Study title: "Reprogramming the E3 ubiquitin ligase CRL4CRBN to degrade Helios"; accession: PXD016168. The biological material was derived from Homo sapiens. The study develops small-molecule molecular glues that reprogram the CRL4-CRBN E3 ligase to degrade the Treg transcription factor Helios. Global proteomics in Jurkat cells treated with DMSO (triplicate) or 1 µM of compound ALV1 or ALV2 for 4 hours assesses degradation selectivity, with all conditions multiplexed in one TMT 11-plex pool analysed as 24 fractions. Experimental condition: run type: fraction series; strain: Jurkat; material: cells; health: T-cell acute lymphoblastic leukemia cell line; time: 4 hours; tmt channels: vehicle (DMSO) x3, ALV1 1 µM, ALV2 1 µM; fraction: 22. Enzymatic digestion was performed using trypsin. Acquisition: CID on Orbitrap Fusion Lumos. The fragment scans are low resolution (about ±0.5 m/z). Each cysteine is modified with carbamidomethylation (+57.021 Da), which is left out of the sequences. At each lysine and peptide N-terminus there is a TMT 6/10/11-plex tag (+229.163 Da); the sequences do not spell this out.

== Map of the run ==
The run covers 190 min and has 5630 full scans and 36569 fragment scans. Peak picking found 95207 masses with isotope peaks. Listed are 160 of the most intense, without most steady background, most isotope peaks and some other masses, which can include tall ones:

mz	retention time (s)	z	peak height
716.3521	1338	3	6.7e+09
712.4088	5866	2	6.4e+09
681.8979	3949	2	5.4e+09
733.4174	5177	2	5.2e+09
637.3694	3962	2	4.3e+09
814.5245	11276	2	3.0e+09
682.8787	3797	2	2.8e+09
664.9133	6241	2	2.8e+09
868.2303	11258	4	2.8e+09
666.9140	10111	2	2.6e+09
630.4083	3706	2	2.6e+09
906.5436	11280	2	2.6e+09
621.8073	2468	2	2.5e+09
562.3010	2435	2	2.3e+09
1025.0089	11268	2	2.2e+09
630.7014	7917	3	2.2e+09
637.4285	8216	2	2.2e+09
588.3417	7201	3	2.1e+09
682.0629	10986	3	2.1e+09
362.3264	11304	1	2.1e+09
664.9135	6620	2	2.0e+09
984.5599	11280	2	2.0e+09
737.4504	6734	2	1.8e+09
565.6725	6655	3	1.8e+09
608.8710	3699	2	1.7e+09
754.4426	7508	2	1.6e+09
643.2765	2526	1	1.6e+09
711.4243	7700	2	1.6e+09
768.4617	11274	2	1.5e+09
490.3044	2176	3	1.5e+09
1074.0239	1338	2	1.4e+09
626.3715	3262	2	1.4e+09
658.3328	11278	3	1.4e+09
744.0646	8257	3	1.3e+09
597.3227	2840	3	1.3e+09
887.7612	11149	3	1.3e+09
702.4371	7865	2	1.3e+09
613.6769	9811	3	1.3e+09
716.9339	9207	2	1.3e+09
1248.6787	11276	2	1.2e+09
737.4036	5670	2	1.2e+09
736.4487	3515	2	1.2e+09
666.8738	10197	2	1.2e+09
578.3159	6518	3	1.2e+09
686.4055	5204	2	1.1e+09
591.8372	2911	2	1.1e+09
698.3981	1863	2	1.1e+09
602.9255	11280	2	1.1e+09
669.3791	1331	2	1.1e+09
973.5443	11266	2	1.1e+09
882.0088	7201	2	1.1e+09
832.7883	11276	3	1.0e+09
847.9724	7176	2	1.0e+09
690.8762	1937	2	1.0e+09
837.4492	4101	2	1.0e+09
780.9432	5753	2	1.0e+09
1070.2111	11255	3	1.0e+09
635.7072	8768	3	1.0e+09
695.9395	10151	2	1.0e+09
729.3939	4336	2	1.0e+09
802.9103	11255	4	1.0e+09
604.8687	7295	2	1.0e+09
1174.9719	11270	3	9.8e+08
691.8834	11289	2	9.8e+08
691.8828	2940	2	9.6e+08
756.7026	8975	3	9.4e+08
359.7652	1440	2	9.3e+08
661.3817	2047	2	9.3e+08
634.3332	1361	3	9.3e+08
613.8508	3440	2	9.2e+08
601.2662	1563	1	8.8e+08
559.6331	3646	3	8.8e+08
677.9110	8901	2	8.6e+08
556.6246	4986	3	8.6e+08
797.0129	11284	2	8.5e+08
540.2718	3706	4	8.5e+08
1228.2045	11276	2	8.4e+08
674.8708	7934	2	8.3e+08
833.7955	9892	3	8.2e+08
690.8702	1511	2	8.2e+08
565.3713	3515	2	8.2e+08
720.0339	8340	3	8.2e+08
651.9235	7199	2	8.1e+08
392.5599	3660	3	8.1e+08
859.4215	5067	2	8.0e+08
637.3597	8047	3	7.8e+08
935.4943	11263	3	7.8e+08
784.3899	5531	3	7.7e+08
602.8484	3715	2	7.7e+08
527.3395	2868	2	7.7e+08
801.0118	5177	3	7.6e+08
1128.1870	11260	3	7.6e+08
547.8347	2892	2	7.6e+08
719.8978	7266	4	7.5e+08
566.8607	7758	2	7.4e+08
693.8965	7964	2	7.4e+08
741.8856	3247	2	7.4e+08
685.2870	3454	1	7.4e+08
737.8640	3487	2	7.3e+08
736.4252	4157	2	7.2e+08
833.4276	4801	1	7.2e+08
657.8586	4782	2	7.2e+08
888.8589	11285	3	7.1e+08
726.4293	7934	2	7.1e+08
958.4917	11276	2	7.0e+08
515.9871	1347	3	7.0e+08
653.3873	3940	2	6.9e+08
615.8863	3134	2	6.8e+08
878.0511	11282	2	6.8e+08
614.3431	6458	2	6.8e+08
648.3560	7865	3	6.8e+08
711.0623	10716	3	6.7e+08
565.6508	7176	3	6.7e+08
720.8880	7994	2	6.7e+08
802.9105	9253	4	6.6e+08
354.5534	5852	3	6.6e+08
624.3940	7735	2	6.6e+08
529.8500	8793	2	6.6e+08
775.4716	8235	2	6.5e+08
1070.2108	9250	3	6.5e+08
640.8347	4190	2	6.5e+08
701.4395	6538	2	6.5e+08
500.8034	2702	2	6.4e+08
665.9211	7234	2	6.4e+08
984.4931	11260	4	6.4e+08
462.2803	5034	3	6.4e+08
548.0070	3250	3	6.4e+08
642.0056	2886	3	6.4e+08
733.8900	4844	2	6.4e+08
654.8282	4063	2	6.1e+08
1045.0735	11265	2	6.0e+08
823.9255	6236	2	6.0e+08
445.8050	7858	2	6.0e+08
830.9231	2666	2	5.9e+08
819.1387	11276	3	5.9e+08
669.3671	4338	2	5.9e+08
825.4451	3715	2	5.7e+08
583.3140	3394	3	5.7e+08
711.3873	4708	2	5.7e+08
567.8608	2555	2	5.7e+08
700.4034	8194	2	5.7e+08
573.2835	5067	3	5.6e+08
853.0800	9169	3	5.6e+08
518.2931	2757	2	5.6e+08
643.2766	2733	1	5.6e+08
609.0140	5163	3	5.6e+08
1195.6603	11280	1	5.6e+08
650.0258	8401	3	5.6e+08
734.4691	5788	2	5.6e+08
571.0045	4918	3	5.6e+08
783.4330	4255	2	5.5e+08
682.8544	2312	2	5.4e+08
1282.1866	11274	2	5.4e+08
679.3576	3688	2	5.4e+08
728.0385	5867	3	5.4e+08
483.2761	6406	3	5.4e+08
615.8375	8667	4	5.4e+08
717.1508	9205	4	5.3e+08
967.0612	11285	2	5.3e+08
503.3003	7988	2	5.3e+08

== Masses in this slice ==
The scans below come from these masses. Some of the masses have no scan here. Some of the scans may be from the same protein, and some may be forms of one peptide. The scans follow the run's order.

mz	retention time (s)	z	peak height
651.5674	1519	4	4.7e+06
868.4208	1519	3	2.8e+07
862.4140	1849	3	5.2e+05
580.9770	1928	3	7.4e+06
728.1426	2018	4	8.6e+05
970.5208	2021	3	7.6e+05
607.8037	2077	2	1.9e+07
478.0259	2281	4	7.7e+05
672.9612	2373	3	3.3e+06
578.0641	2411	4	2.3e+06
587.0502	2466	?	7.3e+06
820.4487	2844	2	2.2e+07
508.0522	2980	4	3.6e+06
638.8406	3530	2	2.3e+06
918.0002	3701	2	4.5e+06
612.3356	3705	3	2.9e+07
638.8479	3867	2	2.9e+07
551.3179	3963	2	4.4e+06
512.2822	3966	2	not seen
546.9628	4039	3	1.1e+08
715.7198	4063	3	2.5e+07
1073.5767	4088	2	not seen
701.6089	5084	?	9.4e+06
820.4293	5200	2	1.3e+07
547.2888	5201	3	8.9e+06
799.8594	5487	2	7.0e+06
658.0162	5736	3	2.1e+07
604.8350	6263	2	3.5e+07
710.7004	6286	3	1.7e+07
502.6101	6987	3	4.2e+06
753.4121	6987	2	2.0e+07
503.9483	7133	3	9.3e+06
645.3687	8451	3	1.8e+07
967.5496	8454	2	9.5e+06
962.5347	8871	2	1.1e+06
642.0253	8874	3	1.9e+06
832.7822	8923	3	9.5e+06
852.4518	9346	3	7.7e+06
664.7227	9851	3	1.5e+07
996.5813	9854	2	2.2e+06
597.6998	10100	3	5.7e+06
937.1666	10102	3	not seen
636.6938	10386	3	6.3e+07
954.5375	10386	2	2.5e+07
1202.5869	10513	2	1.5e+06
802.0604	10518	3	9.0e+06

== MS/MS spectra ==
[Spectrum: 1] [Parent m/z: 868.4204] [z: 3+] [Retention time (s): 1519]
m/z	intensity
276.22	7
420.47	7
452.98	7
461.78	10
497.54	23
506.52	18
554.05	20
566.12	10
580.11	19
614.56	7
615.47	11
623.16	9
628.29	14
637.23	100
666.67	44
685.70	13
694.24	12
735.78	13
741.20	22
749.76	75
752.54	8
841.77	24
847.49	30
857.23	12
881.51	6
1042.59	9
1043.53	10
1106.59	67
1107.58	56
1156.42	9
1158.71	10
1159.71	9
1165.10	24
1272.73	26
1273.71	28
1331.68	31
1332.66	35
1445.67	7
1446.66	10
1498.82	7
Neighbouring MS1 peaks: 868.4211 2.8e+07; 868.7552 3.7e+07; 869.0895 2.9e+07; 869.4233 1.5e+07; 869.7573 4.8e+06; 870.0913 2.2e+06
Ranking: {"ASLNHSTAFNPQPQSQM(+15.99)QDTR": "99%"}
Marked peaks: 276.22 = y2 +TR, 881.51 = y7, 1106.59 = y9 +PQ, 554.05 = y9++, 1331.68 = y11 +PQ, 666.67 = y11++, 1445.67 = y12 +N, 615.47 = b4, 752.54 = b5 +H, 420.47 = b6++ +S, 506.52 = b8++ +TA, 1158.71 = b9 +F, 580.11 = b9++, 1272.73 = b10 +N, 637.23 = b10++, 685.70 = b11++ +P, 749.76 = b12++ +Q, 497.54 = b8-H2O++, 1107.58 = y9 M+1, 1159.71 = b9 M+1

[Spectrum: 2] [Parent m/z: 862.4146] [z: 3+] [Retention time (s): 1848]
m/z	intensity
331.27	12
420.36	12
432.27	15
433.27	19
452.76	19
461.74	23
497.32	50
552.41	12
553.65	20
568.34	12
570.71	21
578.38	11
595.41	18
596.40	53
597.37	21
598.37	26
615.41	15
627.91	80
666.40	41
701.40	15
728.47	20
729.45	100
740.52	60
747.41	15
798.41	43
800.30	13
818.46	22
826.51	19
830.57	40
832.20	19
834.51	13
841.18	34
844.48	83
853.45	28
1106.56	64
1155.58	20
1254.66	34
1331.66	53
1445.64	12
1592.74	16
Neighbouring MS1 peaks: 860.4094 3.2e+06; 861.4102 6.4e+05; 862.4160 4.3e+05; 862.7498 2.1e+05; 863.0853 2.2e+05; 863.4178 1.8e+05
Ranking: {"ASLNHST(-18.01)AFNPQPQSQM(+15.99)QDTR": "25%", "ASLNHS(-18.01)TAFNPQPQSQM(+15.99)QDTR": "5%", "AS(-18.01)LNHSTAFNPQPQSQM(+15.99)QDTR": "5%"}
The site of the modification is ambiguous.
Marked peaks (best match): 1106.56 = y9, 1331.66 = y11 +PQ, 1445.64 = y12 +N, 1592.74 = y13 +F, 832.20 = y14++ +A, 615.41 = b4, 420.36 = b6++ +HS, 461.74 = b7++ +T(-18.01), 497.32 = b8++ +A, 570.71 = b9++ +F, 1254.66 = b10 +N, 627.91 = b10++, 740.52 = b12++ +PQ, 1155.58 = b19++, 598.37 = b4-NH3, 666.40 = y5 or y11++

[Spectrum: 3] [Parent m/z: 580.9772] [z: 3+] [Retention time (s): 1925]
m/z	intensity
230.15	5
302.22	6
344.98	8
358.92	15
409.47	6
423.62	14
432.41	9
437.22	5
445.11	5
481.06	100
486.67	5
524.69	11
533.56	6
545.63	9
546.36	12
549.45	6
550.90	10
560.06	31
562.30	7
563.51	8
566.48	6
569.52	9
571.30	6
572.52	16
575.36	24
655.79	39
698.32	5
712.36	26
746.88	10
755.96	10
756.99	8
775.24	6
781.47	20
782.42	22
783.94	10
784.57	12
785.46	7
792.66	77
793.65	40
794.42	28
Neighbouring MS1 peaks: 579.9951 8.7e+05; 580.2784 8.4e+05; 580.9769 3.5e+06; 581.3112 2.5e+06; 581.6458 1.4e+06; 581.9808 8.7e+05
Ranking: {"KEEDSDFISGR": "99%"}
Marked peaks: 432.41 = y4, 781.47 = y7 +SDF, 358.92 = b2++ +KE, 423.62 = b3++ +E, 481.06 = b4++ +D, 524.69 = b5++ +S, 655.79 = b7++ +DF, 712.36 = b8++ +I, 783.94 = b10++ +SG, 302.22 = y3-NH3, 562.30 = y5-NH3, 575.36 = precursor-H2O+++

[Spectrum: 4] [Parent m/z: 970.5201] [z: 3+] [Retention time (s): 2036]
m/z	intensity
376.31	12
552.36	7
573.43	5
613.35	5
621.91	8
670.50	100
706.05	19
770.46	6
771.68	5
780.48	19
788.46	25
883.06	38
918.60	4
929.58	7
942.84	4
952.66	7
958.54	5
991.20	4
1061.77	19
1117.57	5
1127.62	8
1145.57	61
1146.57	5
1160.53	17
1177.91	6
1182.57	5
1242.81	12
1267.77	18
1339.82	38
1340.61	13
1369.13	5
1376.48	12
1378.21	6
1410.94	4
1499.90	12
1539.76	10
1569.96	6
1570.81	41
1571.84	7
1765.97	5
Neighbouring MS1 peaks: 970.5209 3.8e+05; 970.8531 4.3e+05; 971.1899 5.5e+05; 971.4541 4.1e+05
Ranking: {"PTQGASSASEPQEAPPKPAEDK": "99%"}
Marked peaks: 376.31 = y1 +K, 788.46 = y5, 1242.81 = y7 +PK, 1339.82 = y8 +P, 670.50 = y8++, 1410.94 = y9 +A, 706.05 = y9++, 1539.76 = y10 +E, 991.20 = y14++, 1177.91 = y19++, 613.35 = b4, 929.58 = b8, 1499.90 = b13, 1570.81 = b14 +A, 1061.77 = b17++ +PPK, 1267.77 = b21++, 1127.62 = b10-H2O, 1117.57 = a10, 883.06 = y12++ or b16++, 1145.57 = b10 or b19++, 1571.84 = b14 M+1

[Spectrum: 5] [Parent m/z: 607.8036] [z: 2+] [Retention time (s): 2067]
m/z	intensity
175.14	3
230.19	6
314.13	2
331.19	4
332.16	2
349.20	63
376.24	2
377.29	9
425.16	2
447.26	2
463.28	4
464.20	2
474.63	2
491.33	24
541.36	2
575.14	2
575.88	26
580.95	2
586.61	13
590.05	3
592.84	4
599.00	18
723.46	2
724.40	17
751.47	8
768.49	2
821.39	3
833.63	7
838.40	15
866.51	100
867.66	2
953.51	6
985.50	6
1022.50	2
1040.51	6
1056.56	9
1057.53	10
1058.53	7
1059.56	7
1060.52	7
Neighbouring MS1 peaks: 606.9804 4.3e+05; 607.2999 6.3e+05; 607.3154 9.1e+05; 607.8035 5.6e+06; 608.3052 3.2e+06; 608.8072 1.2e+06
Ranking: {"FNPYDSSR": "99%"}
Marked peaks: 175.14 = y1 +R, 349.20 = y3 +SS, 724.40 = y6 +PYD, 838.40 = y7 +N, 377.29 = b1 +F, 491.33 = b2 +N, 751.47 = b4 +PY, 866.51 = b5 +D, 953.51 = b6 +S, 1040.51 = b7 +S, 331.19 = y3-H2O, 447.26 = y4-NH3, 821.39 = y7-NH3, 1022.50 = b7-H2O, 463.28 = a2, 723.46 = a4, 599.00 = precursor-H2O++, 867.66 = b5 M+1

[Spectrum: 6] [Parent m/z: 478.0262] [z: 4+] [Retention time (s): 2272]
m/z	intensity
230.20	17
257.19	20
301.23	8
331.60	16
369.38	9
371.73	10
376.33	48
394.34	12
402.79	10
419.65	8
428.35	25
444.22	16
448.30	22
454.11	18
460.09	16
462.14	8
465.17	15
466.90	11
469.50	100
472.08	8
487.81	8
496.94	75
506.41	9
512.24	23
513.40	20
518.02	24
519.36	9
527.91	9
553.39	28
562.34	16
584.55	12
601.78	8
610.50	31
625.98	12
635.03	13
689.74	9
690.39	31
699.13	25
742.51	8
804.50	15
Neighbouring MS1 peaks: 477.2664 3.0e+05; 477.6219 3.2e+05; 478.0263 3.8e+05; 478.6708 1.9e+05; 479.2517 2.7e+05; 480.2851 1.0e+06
Ranking: {"AFNQNIHLTQHK": "99%"}
Marked peaks: 376.33 = y1 +K, 513.40 = y2 +H, 257.19 = y2++, 742.51 = y4 +TQ, 371.73 = y4++, 428.35 = y5++ +L, 496.94 = y6++ +H, 553.39 = y7++ +I, 610.50 = y8++ +N, 301.23 = b1 +A, 448.30 = b2 +F, 562.34 = b3 +N, 690.39 = b4 +Q, 804.50 = b5 +N, 527.91 = b7++ +IH, 584.55 = b8++ +L, 635.03 = b9++ +T, 699.13 = b10++ +Q, 625.98 = b9-H2O++

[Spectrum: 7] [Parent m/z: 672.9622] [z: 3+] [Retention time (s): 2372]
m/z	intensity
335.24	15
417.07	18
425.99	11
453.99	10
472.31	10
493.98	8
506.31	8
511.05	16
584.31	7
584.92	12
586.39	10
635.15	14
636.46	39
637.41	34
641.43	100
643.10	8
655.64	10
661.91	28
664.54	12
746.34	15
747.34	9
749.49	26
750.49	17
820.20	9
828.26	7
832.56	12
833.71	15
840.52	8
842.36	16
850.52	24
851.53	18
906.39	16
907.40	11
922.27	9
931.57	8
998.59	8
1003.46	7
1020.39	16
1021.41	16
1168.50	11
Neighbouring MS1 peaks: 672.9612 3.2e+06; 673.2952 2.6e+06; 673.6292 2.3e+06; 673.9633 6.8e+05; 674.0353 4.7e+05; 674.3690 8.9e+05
Ranking: {"YENITFNCCNHCR": "99%"}
Marked peaks: 335.24 = y2 +CR, 472.31 = y3 +H, 586.39 = y4 +N, 746.34 = y5 +C, 906.39 = y6 +C, 453.99 = y6++, 1020.39 = y7 +N, 511.05 = y7++, 584.31 = y8++ +F, 635.15 = y9++ +T, 749.49 = b4, 850.52 = b5 +T, 425.99 = b5++, 842.36 = b11++, 922.27 = b12++ +C, 1003.46 = y7-NH3, 832.56 = b5-H2O, 636.46 = b8++ or b3, 747.34 = y5 M+1, 907.40 = y6 M+1

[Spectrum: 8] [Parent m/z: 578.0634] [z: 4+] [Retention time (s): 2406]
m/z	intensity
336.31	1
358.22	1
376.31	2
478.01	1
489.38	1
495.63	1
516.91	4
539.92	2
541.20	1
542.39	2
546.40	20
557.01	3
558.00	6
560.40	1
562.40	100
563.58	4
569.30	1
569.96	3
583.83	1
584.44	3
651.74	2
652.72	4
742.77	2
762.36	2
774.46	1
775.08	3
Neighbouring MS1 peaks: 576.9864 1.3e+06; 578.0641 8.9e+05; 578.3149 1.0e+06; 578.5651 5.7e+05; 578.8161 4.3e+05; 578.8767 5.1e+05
Ranking: {"QPCM(+15.99)PM(+15.99)HPDRPLVIK": "90%"}
Marked peaks: 652.72 = y9++, 516.91 = y11+++ +PM(+15.99)

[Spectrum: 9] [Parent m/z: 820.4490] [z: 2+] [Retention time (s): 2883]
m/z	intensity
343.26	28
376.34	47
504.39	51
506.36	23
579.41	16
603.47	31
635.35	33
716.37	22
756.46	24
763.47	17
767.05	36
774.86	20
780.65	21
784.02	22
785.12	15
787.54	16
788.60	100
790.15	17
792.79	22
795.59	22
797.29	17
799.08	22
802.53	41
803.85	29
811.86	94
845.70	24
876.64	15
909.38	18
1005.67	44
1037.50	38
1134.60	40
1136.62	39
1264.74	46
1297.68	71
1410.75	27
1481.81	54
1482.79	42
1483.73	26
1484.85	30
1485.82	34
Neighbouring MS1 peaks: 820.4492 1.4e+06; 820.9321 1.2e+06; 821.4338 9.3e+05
Ranking: {"IYECNQVQK": "99%"}
Marked peaks: 376.34 = y1 +K, 504.39 = y2 +Q, 603.47 = y3 +V, 845.70 = y5 +NQ, 1005.67 = y6 +C, 1134.60 = y7 +E, 1297.68 = y8 +Y, 343.26 = b1 +I, 506.36 = b2 +Y, 635.35 = b3 +E, 795.59 = b4 +C, 909.38 = b5 +N, 1037.50 = b6 +Q, 1136.62 = b7 +V, 1264.74 = b8 +Q, 811.86 = precursor-H2O++

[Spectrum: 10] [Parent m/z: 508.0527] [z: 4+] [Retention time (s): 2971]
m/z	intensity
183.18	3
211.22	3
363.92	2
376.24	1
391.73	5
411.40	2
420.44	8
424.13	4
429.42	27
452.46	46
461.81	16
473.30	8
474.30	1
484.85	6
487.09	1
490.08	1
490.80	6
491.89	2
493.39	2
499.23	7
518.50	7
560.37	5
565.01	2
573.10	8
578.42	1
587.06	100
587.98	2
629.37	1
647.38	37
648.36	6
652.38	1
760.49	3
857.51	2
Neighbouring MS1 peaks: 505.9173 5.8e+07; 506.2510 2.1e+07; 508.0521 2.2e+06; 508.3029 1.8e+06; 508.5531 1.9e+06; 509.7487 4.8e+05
Ranking: {"LVQRPVIHPLSSPSNR": "99%"}
Marked peaks: 473.30 = y4, 560.37 = y5 +S, 647.38 = y6 +S, 760.49 = y7 +L, 857.51 = y8 +P, 429.42 = y8++, 518.50 = b7++, 587.06 = b8++ +H, 420.44 = y8-H2O++, 461.81 = b6++ or b10+++, 474.30 = y4 M+1, 648.36 = y6 M+1

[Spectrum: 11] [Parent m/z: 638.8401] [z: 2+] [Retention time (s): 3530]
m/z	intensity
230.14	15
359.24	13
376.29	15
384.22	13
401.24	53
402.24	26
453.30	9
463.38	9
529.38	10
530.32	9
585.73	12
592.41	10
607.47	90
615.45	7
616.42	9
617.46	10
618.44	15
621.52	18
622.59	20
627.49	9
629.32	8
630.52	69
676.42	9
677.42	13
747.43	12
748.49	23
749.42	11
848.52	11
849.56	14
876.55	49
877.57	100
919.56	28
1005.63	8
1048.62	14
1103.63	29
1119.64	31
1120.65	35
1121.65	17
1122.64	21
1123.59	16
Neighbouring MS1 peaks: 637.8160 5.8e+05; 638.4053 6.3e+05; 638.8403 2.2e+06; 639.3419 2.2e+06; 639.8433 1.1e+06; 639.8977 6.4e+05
Ranking: {"EGLFAEPER": "99%"}
Marked peaks: 401.24 = y3 +PER, 530.32 = y4 +E, 748.49 = y6 +FA, 359.24 = b1 +E, 529.38 = b3 +GL, 676.42 = b4 +F, 747.43 = b5 +A, 876.55 = b6 +E, 384.22 = y3-NH3, 848.52 = a6, 749.42 = y6 M+1

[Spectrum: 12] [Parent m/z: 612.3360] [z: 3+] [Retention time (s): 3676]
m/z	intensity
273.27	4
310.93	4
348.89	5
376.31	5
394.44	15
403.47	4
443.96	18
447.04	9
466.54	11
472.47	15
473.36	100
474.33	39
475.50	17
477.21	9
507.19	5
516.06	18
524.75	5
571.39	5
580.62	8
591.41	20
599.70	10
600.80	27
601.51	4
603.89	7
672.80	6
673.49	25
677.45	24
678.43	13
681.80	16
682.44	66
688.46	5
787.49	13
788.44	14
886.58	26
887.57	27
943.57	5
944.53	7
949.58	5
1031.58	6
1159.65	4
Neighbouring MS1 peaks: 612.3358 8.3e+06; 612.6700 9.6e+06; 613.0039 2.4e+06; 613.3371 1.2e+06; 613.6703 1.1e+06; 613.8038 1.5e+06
Ranking: {"ALNCVVGSQGM(+15.99)PK": "99%"}
Marked peaks: 376.31 = y1 +K, 473.36 = y2 +P, 310.93 = y3++ +M(+15.99), 677.45 = y4 +G, 403.47 = y5++ +Q, 447.04 = y6++ +S, 949.58 = y7 +G, 524.75 = y8++ +V, 688.46 = b4, 787.49 = b5 +V, 886.58 = b6 +V, 443.96 = b6++, 943.57 = b7 +G, 472.47 = b7++, 681.80 = b11++, 788.44 = y5-NH3, 466.54 = y7-H2O++, 1031.58 = y8-NH3, 599.70 = b10-H2O++, 672.80 = b11-H2O++, 273.27 = a1, 394.44 = b5++ or y5-H2O++, 516.06 = b8++ or y8-H2O++, 474.33 = y2 M+1, 678.43 = y4 M+1

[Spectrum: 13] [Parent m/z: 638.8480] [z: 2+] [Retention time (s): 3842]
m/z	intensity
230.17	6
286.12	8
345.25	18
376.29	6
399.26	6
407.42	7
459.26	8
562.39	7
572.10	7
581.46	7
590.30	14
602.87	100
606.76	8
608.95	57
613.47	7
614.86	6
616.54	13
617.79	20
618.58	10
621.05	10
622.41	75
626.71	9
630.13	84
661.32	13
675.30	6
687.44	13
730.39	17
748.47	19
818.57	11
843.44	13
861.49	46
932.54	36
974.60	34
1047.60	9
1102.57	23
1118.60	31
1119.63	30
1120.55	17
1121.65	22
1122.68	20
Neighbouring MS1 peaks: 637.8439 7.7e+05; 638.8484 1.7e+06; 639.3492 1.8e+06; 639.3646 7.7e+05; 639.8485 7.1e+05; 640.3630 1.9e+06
Ranking: {"DNMASLIQR": "99%"}
Marked peaks: 616.54 = y5, 687.44 = y6 +A, 818.57 = y7 +M, 932.54 = y8 +N, 345.25 = b1 +D, 459.26 = b2 +N, 590.30 = b3 +M, 661.32 = b4 +A, 748.47 = b5 +S, 861.49 = b6 +L, 974.60 = b7 +I, 1102.57 = b8 +Q, 286.12 = y2-NH3, 399.26 = y3-NH3, 730.39 = b5-H2O, 843.44 = b6-H2O, 562.39 = a3, 630.13 = precursor-H2O++

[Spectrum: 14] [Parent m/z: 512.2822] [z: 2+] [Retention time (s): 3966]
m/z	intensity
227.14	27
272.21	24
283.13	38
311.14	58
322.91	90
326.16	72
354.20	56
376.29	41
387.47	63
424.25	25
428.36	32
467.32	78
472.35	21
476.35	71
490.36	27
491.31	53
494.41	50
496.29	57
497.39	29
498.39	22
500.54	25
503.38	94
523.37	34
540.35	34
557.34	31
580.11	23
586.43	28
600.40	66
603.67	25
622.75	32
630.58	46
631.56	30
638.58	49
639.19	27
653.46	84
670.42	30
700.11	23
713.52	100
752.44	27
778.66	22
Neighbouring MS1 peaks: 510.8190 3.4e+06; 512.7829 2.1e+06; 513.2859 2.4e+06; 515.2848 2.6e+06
Ranking: none found

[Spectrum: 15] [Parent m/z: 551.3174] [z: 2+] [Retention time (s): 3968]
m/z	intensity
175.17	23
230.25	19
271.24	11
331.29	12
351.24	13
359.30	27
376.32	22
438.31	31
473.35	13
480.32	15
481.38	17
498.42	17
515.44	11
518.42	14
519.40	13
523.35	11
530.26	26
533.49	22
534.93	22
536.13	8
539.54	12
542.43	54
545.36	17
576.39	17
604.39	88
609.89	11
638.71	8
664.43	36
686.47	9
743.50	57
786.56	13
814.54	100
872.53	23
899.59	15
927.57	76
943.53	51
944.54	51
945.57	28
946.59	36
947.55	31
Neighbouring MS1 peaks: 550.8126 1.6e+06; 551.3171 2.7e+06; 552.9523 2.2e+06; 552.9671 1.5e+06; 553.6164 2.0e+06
Ranking: {"EGGMPLLR": "99%"}
Marked peaks: 175.17 = y1 +R, 498.42 = y4 +PLL, 686.47 = y6 +GM, 743.50 = y7 +G, 359.30 = b1 +E, 473.35 = b3 +GG, 604.39 = b4 +M, 814.54 = b6 +PL, 927.57 = b7 +L, 271.24 = y2-NH3, 481.38 = y4-NH3, 331.29 = a1, 576.39 = a4, 899.59 = a7, 542.43 = precursor-H2O++

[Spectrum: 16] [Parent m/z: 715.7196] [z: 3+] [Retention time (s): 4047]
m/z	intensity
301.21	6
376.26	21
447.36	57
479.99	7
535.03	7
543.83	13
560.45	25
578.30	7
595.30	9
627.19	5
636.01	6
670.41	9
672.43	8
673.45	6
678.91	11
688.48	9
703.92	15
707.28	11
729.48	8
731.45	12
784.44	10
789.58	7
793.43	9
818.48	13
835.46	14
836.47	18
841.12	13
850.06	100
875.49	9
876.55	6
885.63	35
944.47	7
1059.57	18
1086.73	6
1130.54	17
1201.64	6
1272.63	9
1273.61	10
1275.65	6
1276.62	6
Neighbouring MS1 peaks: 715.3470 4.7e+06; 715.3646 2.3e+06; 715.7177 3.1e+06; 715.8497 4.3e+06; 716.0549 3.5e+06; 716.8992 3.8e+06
Ranking: {"EDVSASGPSPEATQLAK": "99%"}
Marked peaks: 376.26 = y1 +K, 447.36 = y2 +A, 560.45 = y3 +L, 688.48 = y4 +Q, 789.58 = y5 +T, 1086.73 = y8 +PEA, 543.83 = y8++, 636.01 = y10++ +PS, 836.47 = y15++, 731.45 = b5, 818.48 = b6 +S, 875.49 = b7 +G, 1059.57 = b9 +PS, 678.91 = b12++ +PEA, 729.48 = b13++ +T, 793.43 = b14++ +Q, 850.06 = b15++ +L, 885.63 = b16++ +A, 535.03 = y8-H2O++, 784.44 = b14-H2O++, 841.12 = b15-H2O++

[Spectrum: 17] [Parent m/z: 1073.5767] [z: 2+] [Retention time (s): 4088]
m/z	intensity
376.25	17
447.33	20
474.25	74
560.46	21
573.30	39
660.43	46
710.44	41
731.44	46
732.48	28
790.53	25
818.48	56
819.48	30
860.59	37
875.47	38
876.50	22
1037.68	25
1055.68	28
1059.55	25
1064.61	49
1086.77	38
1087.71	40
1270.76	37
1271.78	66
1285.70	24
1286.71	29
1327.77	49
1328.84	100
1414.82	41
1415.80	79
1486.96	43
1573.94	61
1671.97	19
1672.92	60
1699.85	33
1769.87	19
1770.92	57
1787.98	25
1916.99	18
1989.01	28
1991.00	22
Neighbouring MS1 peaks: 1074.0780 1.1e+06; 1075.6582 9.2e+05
Ranking: {"EDVSASGPSPEATQLAK isolated at M+1": "99%"}
Marked peaks: 376.25 = y1 +K, 447.33 = y2 +A, 560.46 = y3 +L, 860.59 = y6 +ATQ, 1086.77 = y8 +PE, 1270.76 = y10 +PS, 1327.77 = y11 +G, 1414.82 = y12 +S, 1671.97 = y15 +VSA, 474.25 = b2 +ED, 573.30 = b3 +V, 660.43 = b4 +S, 731.44 = b5 +A, 818.48 = b6 +S, 875.47 = b7 +G, 1059.55 = b9 +PS, 1285.70 = b11 +PE, 1769.87 = b16, 790.53 = a6, 732.48 = b5 M+1, 819.48 = b6 M+1, 876.50 = b7 M+1

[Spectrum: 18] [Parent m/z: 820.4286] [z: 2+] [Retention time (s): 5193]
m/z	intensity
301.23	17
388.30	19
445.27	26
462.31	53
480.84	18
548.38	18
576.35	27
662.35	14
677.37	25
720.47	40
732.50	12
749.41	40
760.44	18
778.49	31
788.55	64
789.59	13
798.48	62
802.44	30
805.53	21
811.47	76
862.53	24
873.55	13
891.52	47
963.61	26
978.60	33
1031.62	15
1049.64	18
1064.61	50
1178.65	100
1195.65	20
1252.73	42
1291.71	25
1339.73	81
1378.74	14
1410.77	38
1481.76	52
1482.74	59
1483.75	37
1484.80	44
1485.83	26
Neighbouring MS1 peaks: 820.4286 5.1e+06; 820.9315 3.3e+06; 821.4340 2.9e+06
Ranking: {"ASGMTTLSAELSSR": "99%"}
Marked peaks: 462.31 = y4, 662.35 = y6 +AE, 749.41 = y7 +S, 862.53 = y8 +L, 963.61 = y9 +T, 1064.61 = y10 +T, 1195.65 = y11 +M, 1252.73 = y12 +G, 1339.73 = y13 +S, 301.23 = b1 +A, 388.30 = b2 +S, 445.27 = b3 +G, 576.35 = b4 +M, 677.37 = b5 +T, 778.49 = b6 +T, 891.52 = b7 +L, 978.60 = b8 +S, 1049.64 = b9 +A, 1178.65 = b10 +E, 1291.71 = b11 +L, 1378.74 = b12 +S, 760.44 = b6-H2O, 873.55 = b7-H2O, 1031.62 = b9-H2O, 548.38 = a4, 811.47 = precursor-H2O++

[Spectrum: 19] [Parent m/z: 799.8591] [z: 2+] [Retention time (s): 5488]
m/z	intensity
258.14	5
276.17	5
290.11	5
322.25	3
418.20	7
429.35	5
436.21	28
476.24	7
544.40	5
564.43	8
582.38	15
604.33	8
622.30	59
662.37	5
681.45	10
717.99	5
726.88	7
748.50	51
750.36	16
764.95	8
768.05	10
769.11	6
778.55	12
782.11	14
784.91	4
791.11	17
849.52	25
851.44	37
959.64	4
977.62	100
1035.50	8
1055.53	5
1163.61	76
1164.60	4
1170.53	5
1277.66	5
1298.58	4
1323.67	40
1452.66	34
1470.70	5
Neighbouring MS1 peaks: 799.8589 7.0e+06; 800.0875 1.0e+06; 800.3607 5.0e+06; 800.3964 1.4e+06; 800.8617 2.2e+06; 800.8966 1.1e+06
Ranking: {"AQDGFTQWCEQ": "99%"}
Marked peaks: 276.17 = y2 +EQ, 436.21 = y3 +C, 622.30 = y4 +W, 750.36 = y5 +Q, 851.44 = y6 +T, 1055.53 = y8 +GF, 1170.53 = y9 +D, 1298.58 = y10 +Q, 429.35 = b2 +AQ, 544.40 = b3 +D, 748.50 = b5 +GF, 849.52 = b6 +T, 977.62 = b7 +Q, 1163.61 = b8 +W, 1323.67 = b9 +C, 1452.66 = b10 +E, 258.14 = y2-H2O, 418.20 = y3-H2O, 604.33 = y4-H2O, 959.64 = b7-H2O, 791.11 = precursor-H2O++, 1164.60 = b8 M+1

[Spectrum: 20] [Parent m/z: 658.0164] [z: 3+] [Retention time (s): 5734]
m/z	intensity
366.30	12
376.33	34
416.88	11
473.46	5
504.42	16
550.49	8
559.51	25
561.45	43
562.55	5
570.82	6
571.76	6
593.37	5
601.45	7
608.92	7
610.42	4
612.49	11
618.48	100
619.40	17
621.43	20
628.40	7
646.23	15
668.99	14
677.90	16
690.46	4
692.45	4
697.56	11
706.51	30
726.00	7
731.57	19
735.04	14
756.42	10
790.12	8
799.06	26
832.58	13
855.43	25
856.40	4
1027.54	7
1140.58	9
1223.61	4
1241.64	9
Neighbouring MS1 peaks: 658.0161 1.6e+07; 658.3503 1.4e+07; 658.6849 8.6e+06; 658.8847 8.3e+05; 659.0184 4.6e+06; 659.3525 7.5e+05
Ranking: unassigned

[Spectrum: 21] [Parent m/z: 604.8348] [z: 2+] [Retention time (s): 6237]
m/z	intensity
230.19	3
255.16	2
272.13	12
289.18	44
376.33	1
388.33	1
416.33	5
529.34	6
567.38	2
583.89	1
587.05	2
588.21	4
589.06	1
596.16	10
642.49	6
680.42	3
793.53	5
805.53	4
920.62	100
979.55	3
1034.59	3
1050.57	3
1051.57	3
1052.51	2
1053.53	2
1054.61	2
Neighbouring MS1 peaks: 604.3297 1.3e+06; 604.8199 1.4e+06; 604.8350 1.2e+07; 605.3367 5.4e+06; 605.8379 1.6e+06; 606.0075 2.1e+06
Ranking: {"WILYDNR": "99%"}
Marked peaks: 289.18 = y2 +NR, 680.42 = y5 +LYD, 793.53 = y6 +I, 416.33 = b1 +W, 529.34 = b2 +I, 642.49 = b3 +L, 805.53 = b4 +Y, 920.62 = b5 +D, 1034.59 = b6 +N, 272.13 = y2-NH3, 388.33 = a1, 596.16 = precursor-H2O++

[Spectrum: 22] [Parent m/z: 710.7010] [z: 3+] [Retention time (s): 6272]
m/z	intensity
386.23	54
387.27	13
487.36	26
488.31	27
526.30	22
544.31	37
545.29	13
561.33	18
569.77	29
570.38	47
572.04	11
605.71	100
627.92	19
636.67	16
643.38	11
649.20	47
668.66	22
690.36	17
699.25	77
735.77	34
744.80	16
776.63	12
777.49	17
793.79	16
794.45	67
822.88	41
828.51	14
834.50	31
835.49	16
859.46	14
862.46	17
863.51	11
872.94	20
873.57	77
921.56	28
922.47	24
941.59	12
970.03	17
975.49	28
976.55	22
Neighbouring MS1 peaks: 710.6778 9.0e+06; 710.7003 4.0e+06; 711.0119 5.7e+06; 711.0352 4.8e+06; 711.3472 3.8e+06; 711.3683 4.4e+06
Ranking: {"DLQLELNSESEVGTPGGR": "90%"}
Marked peaks: 386.23 = y4, 487.36 = y5 +T, 544.31 = y6 +G, 643.38 = y7 +V, 859.46 = y9 +SE, 699.25 = b4, 828.51 = b5 +E, 941.59 = b6 +L, 636.67 = b9++ +NSE, 744.80 = b11++ +SE, 793.79 = b12++ +V, 822.88 = b13++ +G, 872.94 = b14++ +T, 921.56 = b15++ +P, 526.30 = y6-H2O, 387.27 = y4 M+1, 545.29 = y6 M+1

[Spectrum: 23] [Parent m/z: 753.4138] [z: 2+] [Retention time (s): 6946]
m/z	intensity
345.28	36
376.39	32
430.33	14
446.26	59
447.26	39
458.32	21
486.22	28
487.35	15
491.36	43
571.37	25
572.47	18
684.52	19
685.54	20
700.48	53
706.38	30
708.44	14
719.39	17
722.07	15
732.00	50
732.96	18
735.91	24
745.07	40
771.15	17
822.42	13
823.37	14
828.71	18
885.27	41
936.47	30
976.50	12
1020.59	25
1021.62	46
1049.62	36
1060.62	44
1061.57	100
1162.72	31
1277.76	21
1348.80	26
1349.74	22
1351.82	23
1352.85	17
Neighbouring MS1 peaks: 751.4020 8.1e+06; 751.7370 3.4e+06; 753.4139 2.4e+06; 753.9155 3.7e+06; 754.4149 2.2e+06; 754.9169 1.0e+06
Ranking: {"DILLCTDIASR": "99%"}
Marked peaks: 446.26 = y4, 822.42 = y7 +CTD, 345.28 = b1 +D, 458.32 = b2 +I, 571.37 = b3 +L, 684.52 = b4 +L, 1060.62 = b7 +CTD, 430.33 = a2

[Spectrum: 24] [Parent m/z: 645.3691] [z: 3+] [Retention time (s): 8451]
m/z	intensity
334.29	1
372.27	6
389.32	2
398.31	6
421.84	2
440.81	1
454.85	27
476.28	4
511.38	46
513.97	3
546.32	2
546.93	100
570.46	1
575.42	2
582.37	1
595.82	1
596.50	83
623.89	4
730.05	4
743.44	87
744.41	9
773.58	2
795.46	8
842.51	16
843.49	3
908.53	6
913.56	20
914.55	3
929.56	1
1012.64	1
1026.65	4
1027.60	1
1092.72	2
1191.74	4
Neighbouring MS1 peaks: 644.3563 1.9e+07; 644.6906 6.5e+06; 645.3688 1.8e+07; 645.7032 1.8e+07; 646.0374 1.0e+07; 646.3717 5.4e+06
Ranking: {"EPPGGQLLAVPAVSVDR": "99%"}
Marked peaks: 476.28 = y4, 743.44 = y7 +PAV, 842.51 = y8 +V, 913.56 = y9 +A, 1026.65 = y10 +L, 513.97 = y10++, 795.46 = b6, 398.31 = b6++, 908.53 = b7 +L, 454.85 = b7++, 511.38 = b8++ +L, 1092.72 = b9 +A, 546.93 = b9++, 1191.74 = b10 +V, 596.50 = b10++, 730.05 = b13++ +PAV, 744.41 = y7 M+1, 843.49 = y8 M+1, 914.55 = y9 M+1, 1027.60 = y10 M+1

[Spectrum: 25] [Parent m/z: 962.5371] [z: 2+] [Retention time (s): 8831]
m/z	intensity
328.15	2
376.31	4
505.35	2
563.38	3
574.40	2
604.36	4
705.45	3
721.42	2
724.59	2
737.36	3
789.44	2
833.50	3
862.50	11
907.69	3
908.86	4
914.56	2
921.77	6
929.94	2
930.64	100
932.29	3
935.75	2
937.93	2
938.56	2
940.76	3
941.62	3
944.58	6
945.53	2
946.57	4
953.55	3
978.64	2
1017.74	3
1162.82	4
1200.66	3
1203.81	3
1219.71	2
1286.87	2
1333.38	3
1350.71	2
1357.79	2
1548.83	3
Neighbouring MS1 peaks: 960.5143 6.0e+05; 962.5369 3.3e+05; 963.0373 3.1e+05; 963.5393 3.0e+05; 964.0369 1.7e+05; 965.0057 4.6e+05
Ranking: {"TTAAM(+15.99)WALQTVEK": "99%"}
Marked peaks: 376.31 = y1 +K, 505.35 = y2 +E, 604.36 = y3 +V, 705.45 = y4 +T, 833.50 = y5 +Q, 946.57 = y6 +L, 1017.74 = y7 +A, 1203.81 = y8 +W, 574.40 = b4, 721.42 = b5 +M(+15.99), 1219.71 = b9, 1548.83 = b12 +TVE, 953.55 = precursor-H2O++

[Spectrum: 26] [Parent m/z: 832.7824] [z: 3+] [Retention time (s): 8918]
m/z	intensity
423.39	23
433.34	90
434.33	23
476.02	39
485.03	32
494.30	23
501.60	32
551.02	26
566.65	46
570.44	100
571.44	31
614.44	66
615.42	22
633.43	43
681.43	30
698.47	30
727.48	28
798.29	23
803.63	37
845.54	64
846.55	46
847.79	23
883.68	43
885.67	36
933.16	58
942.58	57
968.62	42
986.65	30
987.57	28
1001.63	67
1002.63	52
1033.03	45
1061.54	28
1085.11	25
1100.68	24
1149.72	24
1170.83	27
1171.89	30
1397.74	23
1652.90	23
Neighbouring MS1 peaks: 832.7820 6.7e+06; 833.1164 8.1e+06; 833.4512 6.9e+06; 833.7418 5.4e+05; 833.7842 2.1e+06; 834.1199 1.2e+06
Ranking: {"VGIDLGTTYSCVGVFQHGK": "99%"}
Marked peaks: 433.34 = y2 +GK, 570.44 = y3 +H, 698.47 = y4 +Q, 845.54 = y5 +F, 423.39 = y5++, 1001.63 = y7 +GV, 501.60 = y7++, 1100.68 = y8 +V, 551.02 = y8++, 614.44 = b4, 727.48 = b5 +L, 986.65 = b8 +GTT, 1149.72 = b9 +Y, 681.43 = y4-NH3, 968.62 = b8-H2O, 566.65 = b9-H2O++, 885.67 = y14++ or b7, 434.33 = y2 M+1, 571.44 = y3 M+1, 615.42 = b4 M+1, 1002.63 = y7 M+1

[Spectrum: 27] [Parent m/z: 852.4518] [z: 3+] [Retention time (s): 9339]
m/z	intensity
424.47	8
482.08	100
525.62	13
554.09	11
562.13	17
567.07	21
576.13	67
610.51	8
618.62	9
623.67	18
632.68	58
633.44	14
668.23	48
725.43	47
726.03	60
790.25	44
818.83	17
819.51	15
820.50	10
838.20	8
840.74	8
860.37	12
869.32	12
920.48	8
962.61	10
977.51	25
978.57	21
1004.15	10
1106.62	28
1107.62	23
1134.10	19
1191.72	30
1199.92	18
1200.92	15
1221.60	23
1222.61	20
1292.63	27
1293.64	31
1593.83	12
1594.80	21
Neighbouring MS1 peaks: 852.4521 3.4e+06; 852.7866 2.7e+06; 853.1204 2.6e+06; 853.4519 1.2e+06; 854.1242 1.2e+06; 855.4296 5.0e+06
Ranking: {"KLFDSTIADEGTWTLEDR": "99%"}
Marked peaks: 819.51 = y6, 920.48 = y7 +T, 977.51 = y8 +G, 1106.62 = y9 +E, 554.09 = y9++, 1221.60 = y10 +D, 1292.63 = y11 +A, 1593.83 = y14 +STI, 424.47 = b3++ +KLF, 962.61 = b4 +D, 482.08 = b4++, 525.62 = b5++ +S, 576.13 = b6++ +T, 632.68 = b7++ +I, 668.23 = b8++ +A, 725.43 = b9++ +D, 790.25 = b10++ +E, 818.83 = b11++ +G, 869.32 = b12++ +T, 1134.10 = b16++, 567.07 = b6-H2O++, 1107.62 = y9 M+1, 1222.61 = y10 M+1

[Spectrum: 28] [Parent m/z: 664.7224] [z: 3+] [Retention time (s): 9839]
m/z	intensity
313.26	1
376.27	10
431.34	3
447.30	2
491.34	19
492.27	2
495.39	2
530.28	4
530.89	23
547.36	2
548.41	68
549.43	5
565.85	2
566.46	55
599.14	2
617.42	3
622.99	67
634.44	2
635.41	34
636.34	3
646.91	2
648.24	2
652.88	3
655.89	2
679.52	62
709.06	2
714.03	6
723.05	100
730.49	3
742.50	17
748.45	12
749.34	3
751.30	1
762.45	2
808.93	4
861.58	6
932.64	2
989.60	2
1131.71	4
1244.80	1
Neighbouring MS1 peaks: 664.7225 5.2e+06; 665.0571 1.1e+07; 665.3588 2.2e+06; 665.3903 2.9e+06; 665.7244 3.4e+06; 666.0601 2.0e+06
Ranking: {"VAYGAAVQAAILSGDK": "99%"}
Marked peaks: 376.27 = y1 +K, 491.34 = y2 +D, 548.41 = y3 +G, 635.41 = y4 +S, 748.45 = y5 +L, 932.64 = y7 +AI, 762.45 = b6, 989.60 = b8 +VQ, 495.39 = b8++, 530.89 = b9++ +A, 1244.80 = b11 +AI, 622.99 = b11++, 679.52 = b12++ +L, 723.05 = b13++ +S, 808.93 = b15++ +GD, 530.28 = y3-H2O, 617.42 = y4-H2O, 730.49 = y5-H2O, 714.03 = b13-H2O++, 742.50 = b14-H2O++, 566.46 = y9++ or b10++, 492.27 = y2 M+1, 549.43 = y3 M+1, 636.34 = y4 M+1, 749.34 = y5 M+1

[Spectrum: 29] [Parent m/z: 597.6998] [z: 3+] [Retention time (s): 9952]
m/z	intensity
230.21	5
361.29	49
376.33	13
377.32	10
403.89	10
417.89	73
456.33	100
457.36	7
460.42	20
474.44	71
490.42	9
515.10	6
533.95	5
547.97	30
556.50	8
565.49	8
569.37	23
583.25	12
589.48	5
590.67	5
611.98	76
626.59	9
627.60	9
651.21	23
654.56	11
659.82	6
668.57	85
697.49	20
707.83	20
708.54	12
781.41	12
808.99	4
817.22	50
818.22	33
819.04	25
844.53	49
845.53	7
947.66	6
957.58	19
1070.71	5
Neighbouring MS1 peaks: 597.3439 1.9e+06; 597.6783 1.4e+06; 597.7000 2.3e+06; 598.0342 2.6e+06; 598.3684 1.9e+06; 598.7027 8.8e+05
Ranking: {"LLHQLIFQIPPSR": "99%"}
Marked peaks: 569.37 = y5, 697.49 = y6 +Q, 844.53 = y7 +F, 957.58 = y8 +I, 1070.71 = y9 +L, 361.29 = b4++, 417.89 = b5++ +L, 947.66 = b6 +I, 474.44 = b6++, 547.97 = b7++ +F, 611.98 = b8++ +Q, 808.99 = b12++, 565.49 = a3, 456.33 = y4 or b2, 668.57 = y11++ or b9++, 845.53 = y7 M+1

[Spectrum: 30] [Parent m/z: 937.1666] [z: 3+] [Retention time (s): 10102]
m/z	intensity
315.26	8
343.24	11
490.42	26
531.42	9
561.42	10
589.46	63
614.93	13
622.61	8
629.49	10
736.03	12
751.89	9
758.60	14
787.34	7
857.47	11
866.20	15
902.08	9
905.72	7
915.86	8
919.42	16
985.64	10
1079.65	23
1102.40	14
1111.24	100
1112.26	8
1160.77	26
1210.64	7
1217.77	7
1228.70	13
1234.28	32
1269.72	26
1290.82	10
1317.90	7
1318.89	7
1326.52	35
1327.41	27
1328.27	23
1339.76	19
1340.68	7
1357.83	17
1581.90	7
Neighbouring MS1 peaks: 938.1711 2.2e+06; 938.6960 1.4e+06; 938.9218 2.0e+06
Ranking: {"LFVPYTEMEIENEQVEKPR": "99%"}
Marked peaks: 629.49 = y3 +KPR, 758.60 = y4 +E, 985.64 = y6 +QV, 1228.70 = y8 +NE, 1357.83 = y9 +E, 736.03 = y10++ +I, 866.20 = y12++ +ME, 1111.24 = y16++, 1160.77 = y17++ +V, 1234.28 = y18++ +F, 343.24 = b1 +L, 490.42 = b2 +F, 589.46 = b3 +V, 1079.65 = b7, 1339.76 = b9 +ME, 1581.90 = b11 +IE, 1269.72 = b17++, 561.42 = a3, 315.26 = y3++ or a1, 614.93 = y8++ or y13-H2O+++, 1340.68 = b9 M+1

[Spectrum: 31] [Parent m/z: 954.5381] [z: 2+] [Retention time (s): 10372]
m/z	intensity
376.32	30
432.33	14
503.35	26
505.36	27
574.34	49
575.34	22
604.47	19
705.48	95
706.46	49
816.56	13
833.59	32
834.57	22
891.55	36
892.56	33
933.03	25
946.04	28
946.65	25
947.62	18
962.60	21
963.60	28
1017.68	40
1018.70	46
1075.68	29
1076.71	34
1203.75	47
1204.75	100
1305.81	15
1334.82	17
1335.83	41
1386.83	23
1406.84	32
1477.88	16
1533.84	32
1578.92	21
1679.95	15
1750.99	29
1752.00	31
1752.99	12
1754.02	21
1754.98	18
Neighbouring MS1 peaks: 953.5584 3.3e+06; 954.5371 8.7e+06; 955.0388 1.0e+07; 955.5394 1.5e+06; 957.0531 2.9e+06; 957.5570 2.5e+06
Against scan 25, this peptide measures about 16.00 Da lighter. Recurring here: that scan's b4, y1, y2, y3, y5, y6, y7 and y8.
Ranking: {"TTAAMWALQTVEK": "99%"}
Marked peaks: 376.32 = y1 +K, 505.36 = y2 +E, 604.47 = y3 +V, 833.59 = y5 +QT, 946.65 = y6 +L, 1017.68 = y7 +A, 1203.75 = y8 +W, 1334.82 = y9 +M, 432.33 = b2 +TT, 503.35 = b3 +A, 574.34 = b4 +A, 891.55 = b6 +MW, 962.60 = b7 +A, 1075.68 = b8 +L, 816.56 = y5-NH3, 1386.83 = b11-NH3, 705.48 = y4 or b5, 575.34 = b4 M+1, 947.62 = y6 M+1

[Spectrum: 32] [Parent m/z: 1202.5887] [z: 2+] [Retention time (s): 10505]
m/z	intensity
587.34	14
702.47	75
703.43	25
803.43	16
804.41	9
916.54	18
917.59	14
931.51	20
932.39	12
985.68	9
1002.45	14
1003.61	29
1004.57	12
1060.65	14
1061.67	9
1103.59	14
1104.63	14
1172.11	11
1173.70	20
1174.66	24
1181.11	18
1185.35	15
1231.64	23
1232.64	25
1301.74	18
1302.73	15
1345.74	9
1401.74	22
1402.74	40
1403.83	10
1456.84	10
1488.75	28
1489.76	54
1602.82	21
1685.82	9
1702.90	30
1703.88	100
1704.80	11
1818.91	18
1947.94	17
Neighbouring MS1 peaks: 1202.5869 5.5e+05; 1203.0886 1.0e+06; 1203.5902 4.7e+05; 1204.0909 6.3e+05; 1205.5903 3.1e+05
Ranking: {"DIEDTLSGIQTAGCGSTFFR": "99%"}
Marked peaks: 931.51 = y8, 1002.45 = y9 +A, 1103.59 = y10 +T, 1231.64 = y11 +Q, 1401.74 = y13 +GI, 1488.75 = y14 +S, 1702.90 = y16 +TL, 587.34 = b3 +DIE, 702.47 = b4 +D, 803.43 = b5 +T, 916.54 = b6 +L, 1003.61 = b7 +S, 1060.65 = b8 +G, 1173.70 = b9 +I, 1301.74 = b10 +Q, 1402.74 = b11 +T, 1685.82 = y16-NH3, 1456.84 = b12-NH3, 703.43 = b4 M+1, 804.41 = b5 M+1, 932.39 = y8 M+1, 1004.57 = b7 M+1, 1061.67 = b8 M+1, 1302.73 = b10 M+1, 1403.83 = b11 M+1

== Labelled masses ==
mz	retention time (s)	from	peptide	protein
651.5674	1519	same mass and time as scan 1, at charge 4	ASLNHSTAFNPQPQSQM(+15.99)QDTR	RUNX1
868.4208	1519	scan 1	ASLNHSTAFNPQPQSQM(+15.99)QDTR	RUNX1
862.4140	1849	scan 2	ASLNHST(-18.01)AFNPQPQSQM(+15.99)QDTR (only a guess)	RUNX1, if the peptide is right
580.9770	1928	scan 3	KEEDSDFISGR	SPEN
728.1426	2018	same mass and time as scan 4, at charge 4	PTQGASSASEPQEAPPKPAEDK	CLPTM1
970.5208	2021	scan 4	PTQGASSASEPQEAPPKPAEDK	CLPTM1
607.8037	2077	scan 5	FNPYDSSR	SPEN
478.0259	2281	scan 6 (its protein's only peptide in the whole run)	AFNQNIHLTQHK	ZNF184 (rests on one peptide)
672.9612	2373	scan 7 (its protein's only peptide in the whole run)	YENITFNCCNHCR	BLZF1 (rests on one peptide)
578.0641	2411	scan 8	QPCM(+15.99)PM(+15.99)HPDRPLVIK	STAT3
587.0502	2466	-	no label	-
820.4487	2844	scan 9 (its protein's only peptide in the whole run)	IYECNQVQK	ZNF766 (rests on one peptide)
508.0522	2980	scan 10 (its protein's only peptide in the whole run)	LVQRPVIHPLSSPSNR	CASTOR2 (rests on one peptide)
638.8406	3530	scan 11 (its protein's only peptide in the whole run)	EGLFAEPER	WHAMM (rests on one peptide)
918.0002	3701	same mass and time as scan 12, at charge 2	ALNCVVGSQGM(+15.99)PK	TCP1
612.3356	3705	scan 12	ALNCVVGSQGM(+15.99)PK	TCP1
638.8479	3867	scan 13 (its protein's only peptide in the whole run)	DNMASLIQR	ADO (rests on one peptide)
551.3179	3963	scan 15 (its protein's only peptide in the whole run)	EGGMPLLR	ZER1 (rests on one peptide)
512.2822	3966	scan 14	no label	-
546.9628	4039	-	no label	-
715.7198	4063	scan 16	EDVSASGPSPEATQLAK	SPEN
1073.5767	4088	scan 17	EDVSASGPSPEATQLAK isolated at M+1	SPEN
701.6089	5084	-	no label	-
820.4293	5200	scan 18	ASGMTTLSAELSSR	RUNX1
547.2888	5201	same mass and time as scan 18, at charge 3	ASGMTTLSAELSSR	RUNX1
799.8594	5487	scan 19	AQDGFTQWCEQ	GIGYF2
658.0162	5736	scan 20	no label	-
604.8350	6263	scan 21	WILYDNR	SETMAR
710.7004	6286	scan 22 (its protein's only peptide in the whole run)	DLQLELNSESEVGTPGGR	ID1 (rests on one peptide)
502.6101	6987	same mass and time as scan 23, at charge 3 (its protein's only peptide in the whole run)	DILLCTDIASR	DDX28 (rests on one peptide)
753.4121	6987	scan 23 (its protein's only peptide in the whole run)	DILLCTDIASR	DDX28 (rests on one peptide)
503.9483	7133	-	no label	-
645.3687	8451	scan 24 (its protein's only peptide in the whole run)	EPPGGQLLAVPAVSVDR	CACUL1 (rests on one peptide)
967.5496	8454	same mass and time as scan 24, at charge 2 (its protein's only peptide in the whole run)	EPPGGQLLAVPAVSVDR	CACUL1 (rests on one peptide)
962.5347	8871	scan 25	TTAAM(+15.99)WALQTVEK	TMEM205
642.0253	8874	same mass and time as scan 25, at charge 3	TTAAM(+15.99)WALQTVEK	TMEM205
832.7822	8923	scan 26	VGIDLGTTYSCVGVFQHGK	HSPA8
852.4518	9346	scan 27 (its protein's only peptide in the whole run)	KLFDSTIADEGTWTLEDR	NUDCD2 (rests on one peptide)
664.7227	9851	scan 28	VAYGAAVQAAILSGDK	HSPA8
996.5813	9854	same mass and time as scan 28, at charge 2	VAYGAAVQAAILSGDK	HSPA8
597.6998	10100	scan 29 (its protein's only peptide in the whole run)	LLHQLIFQIPPSR	FIBP (rests on one peptide)
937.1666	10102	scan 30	LFVPYTEMEIENEQVEKPR	CHM
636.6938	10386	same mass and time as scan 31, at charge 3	TTAAMWALQTVEK	TMEM205
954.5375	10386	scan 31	TTAAMWALQTVEK	TMEM205
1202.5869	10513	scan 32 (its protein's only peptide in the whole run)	DIEDTLSGIQTAGCGSTFFR	MICU2 (rests on one peptide)
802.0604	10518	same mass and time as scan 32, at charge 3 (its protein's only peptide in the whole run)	DIEDTLSGIQTAGCGSTFFR	MICU2 (rests on one peptide)

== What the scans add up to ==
- Scans 1 and 18: 2 peptides of Runt-related transcription factor 1 (RUNX1, Q01196). These scans cover residues 224-244 and 280-293 of its 453 residues. Scan 2 may belong here too.
- Scans 3, 5, 16 and 17: 3 peptides of Msx2-interacting protein (SPEN, Q96T58). These scans cover residues 1309-1316, 1549-1559 and 2151-2167 of its 3664 residues.
- Scans 26 and 28: 2 peptides of Heat shock cognate 71 kDa protein (HSPA8, P11142). These scans cover residues 7-25 and 369-384 of its 646 residues.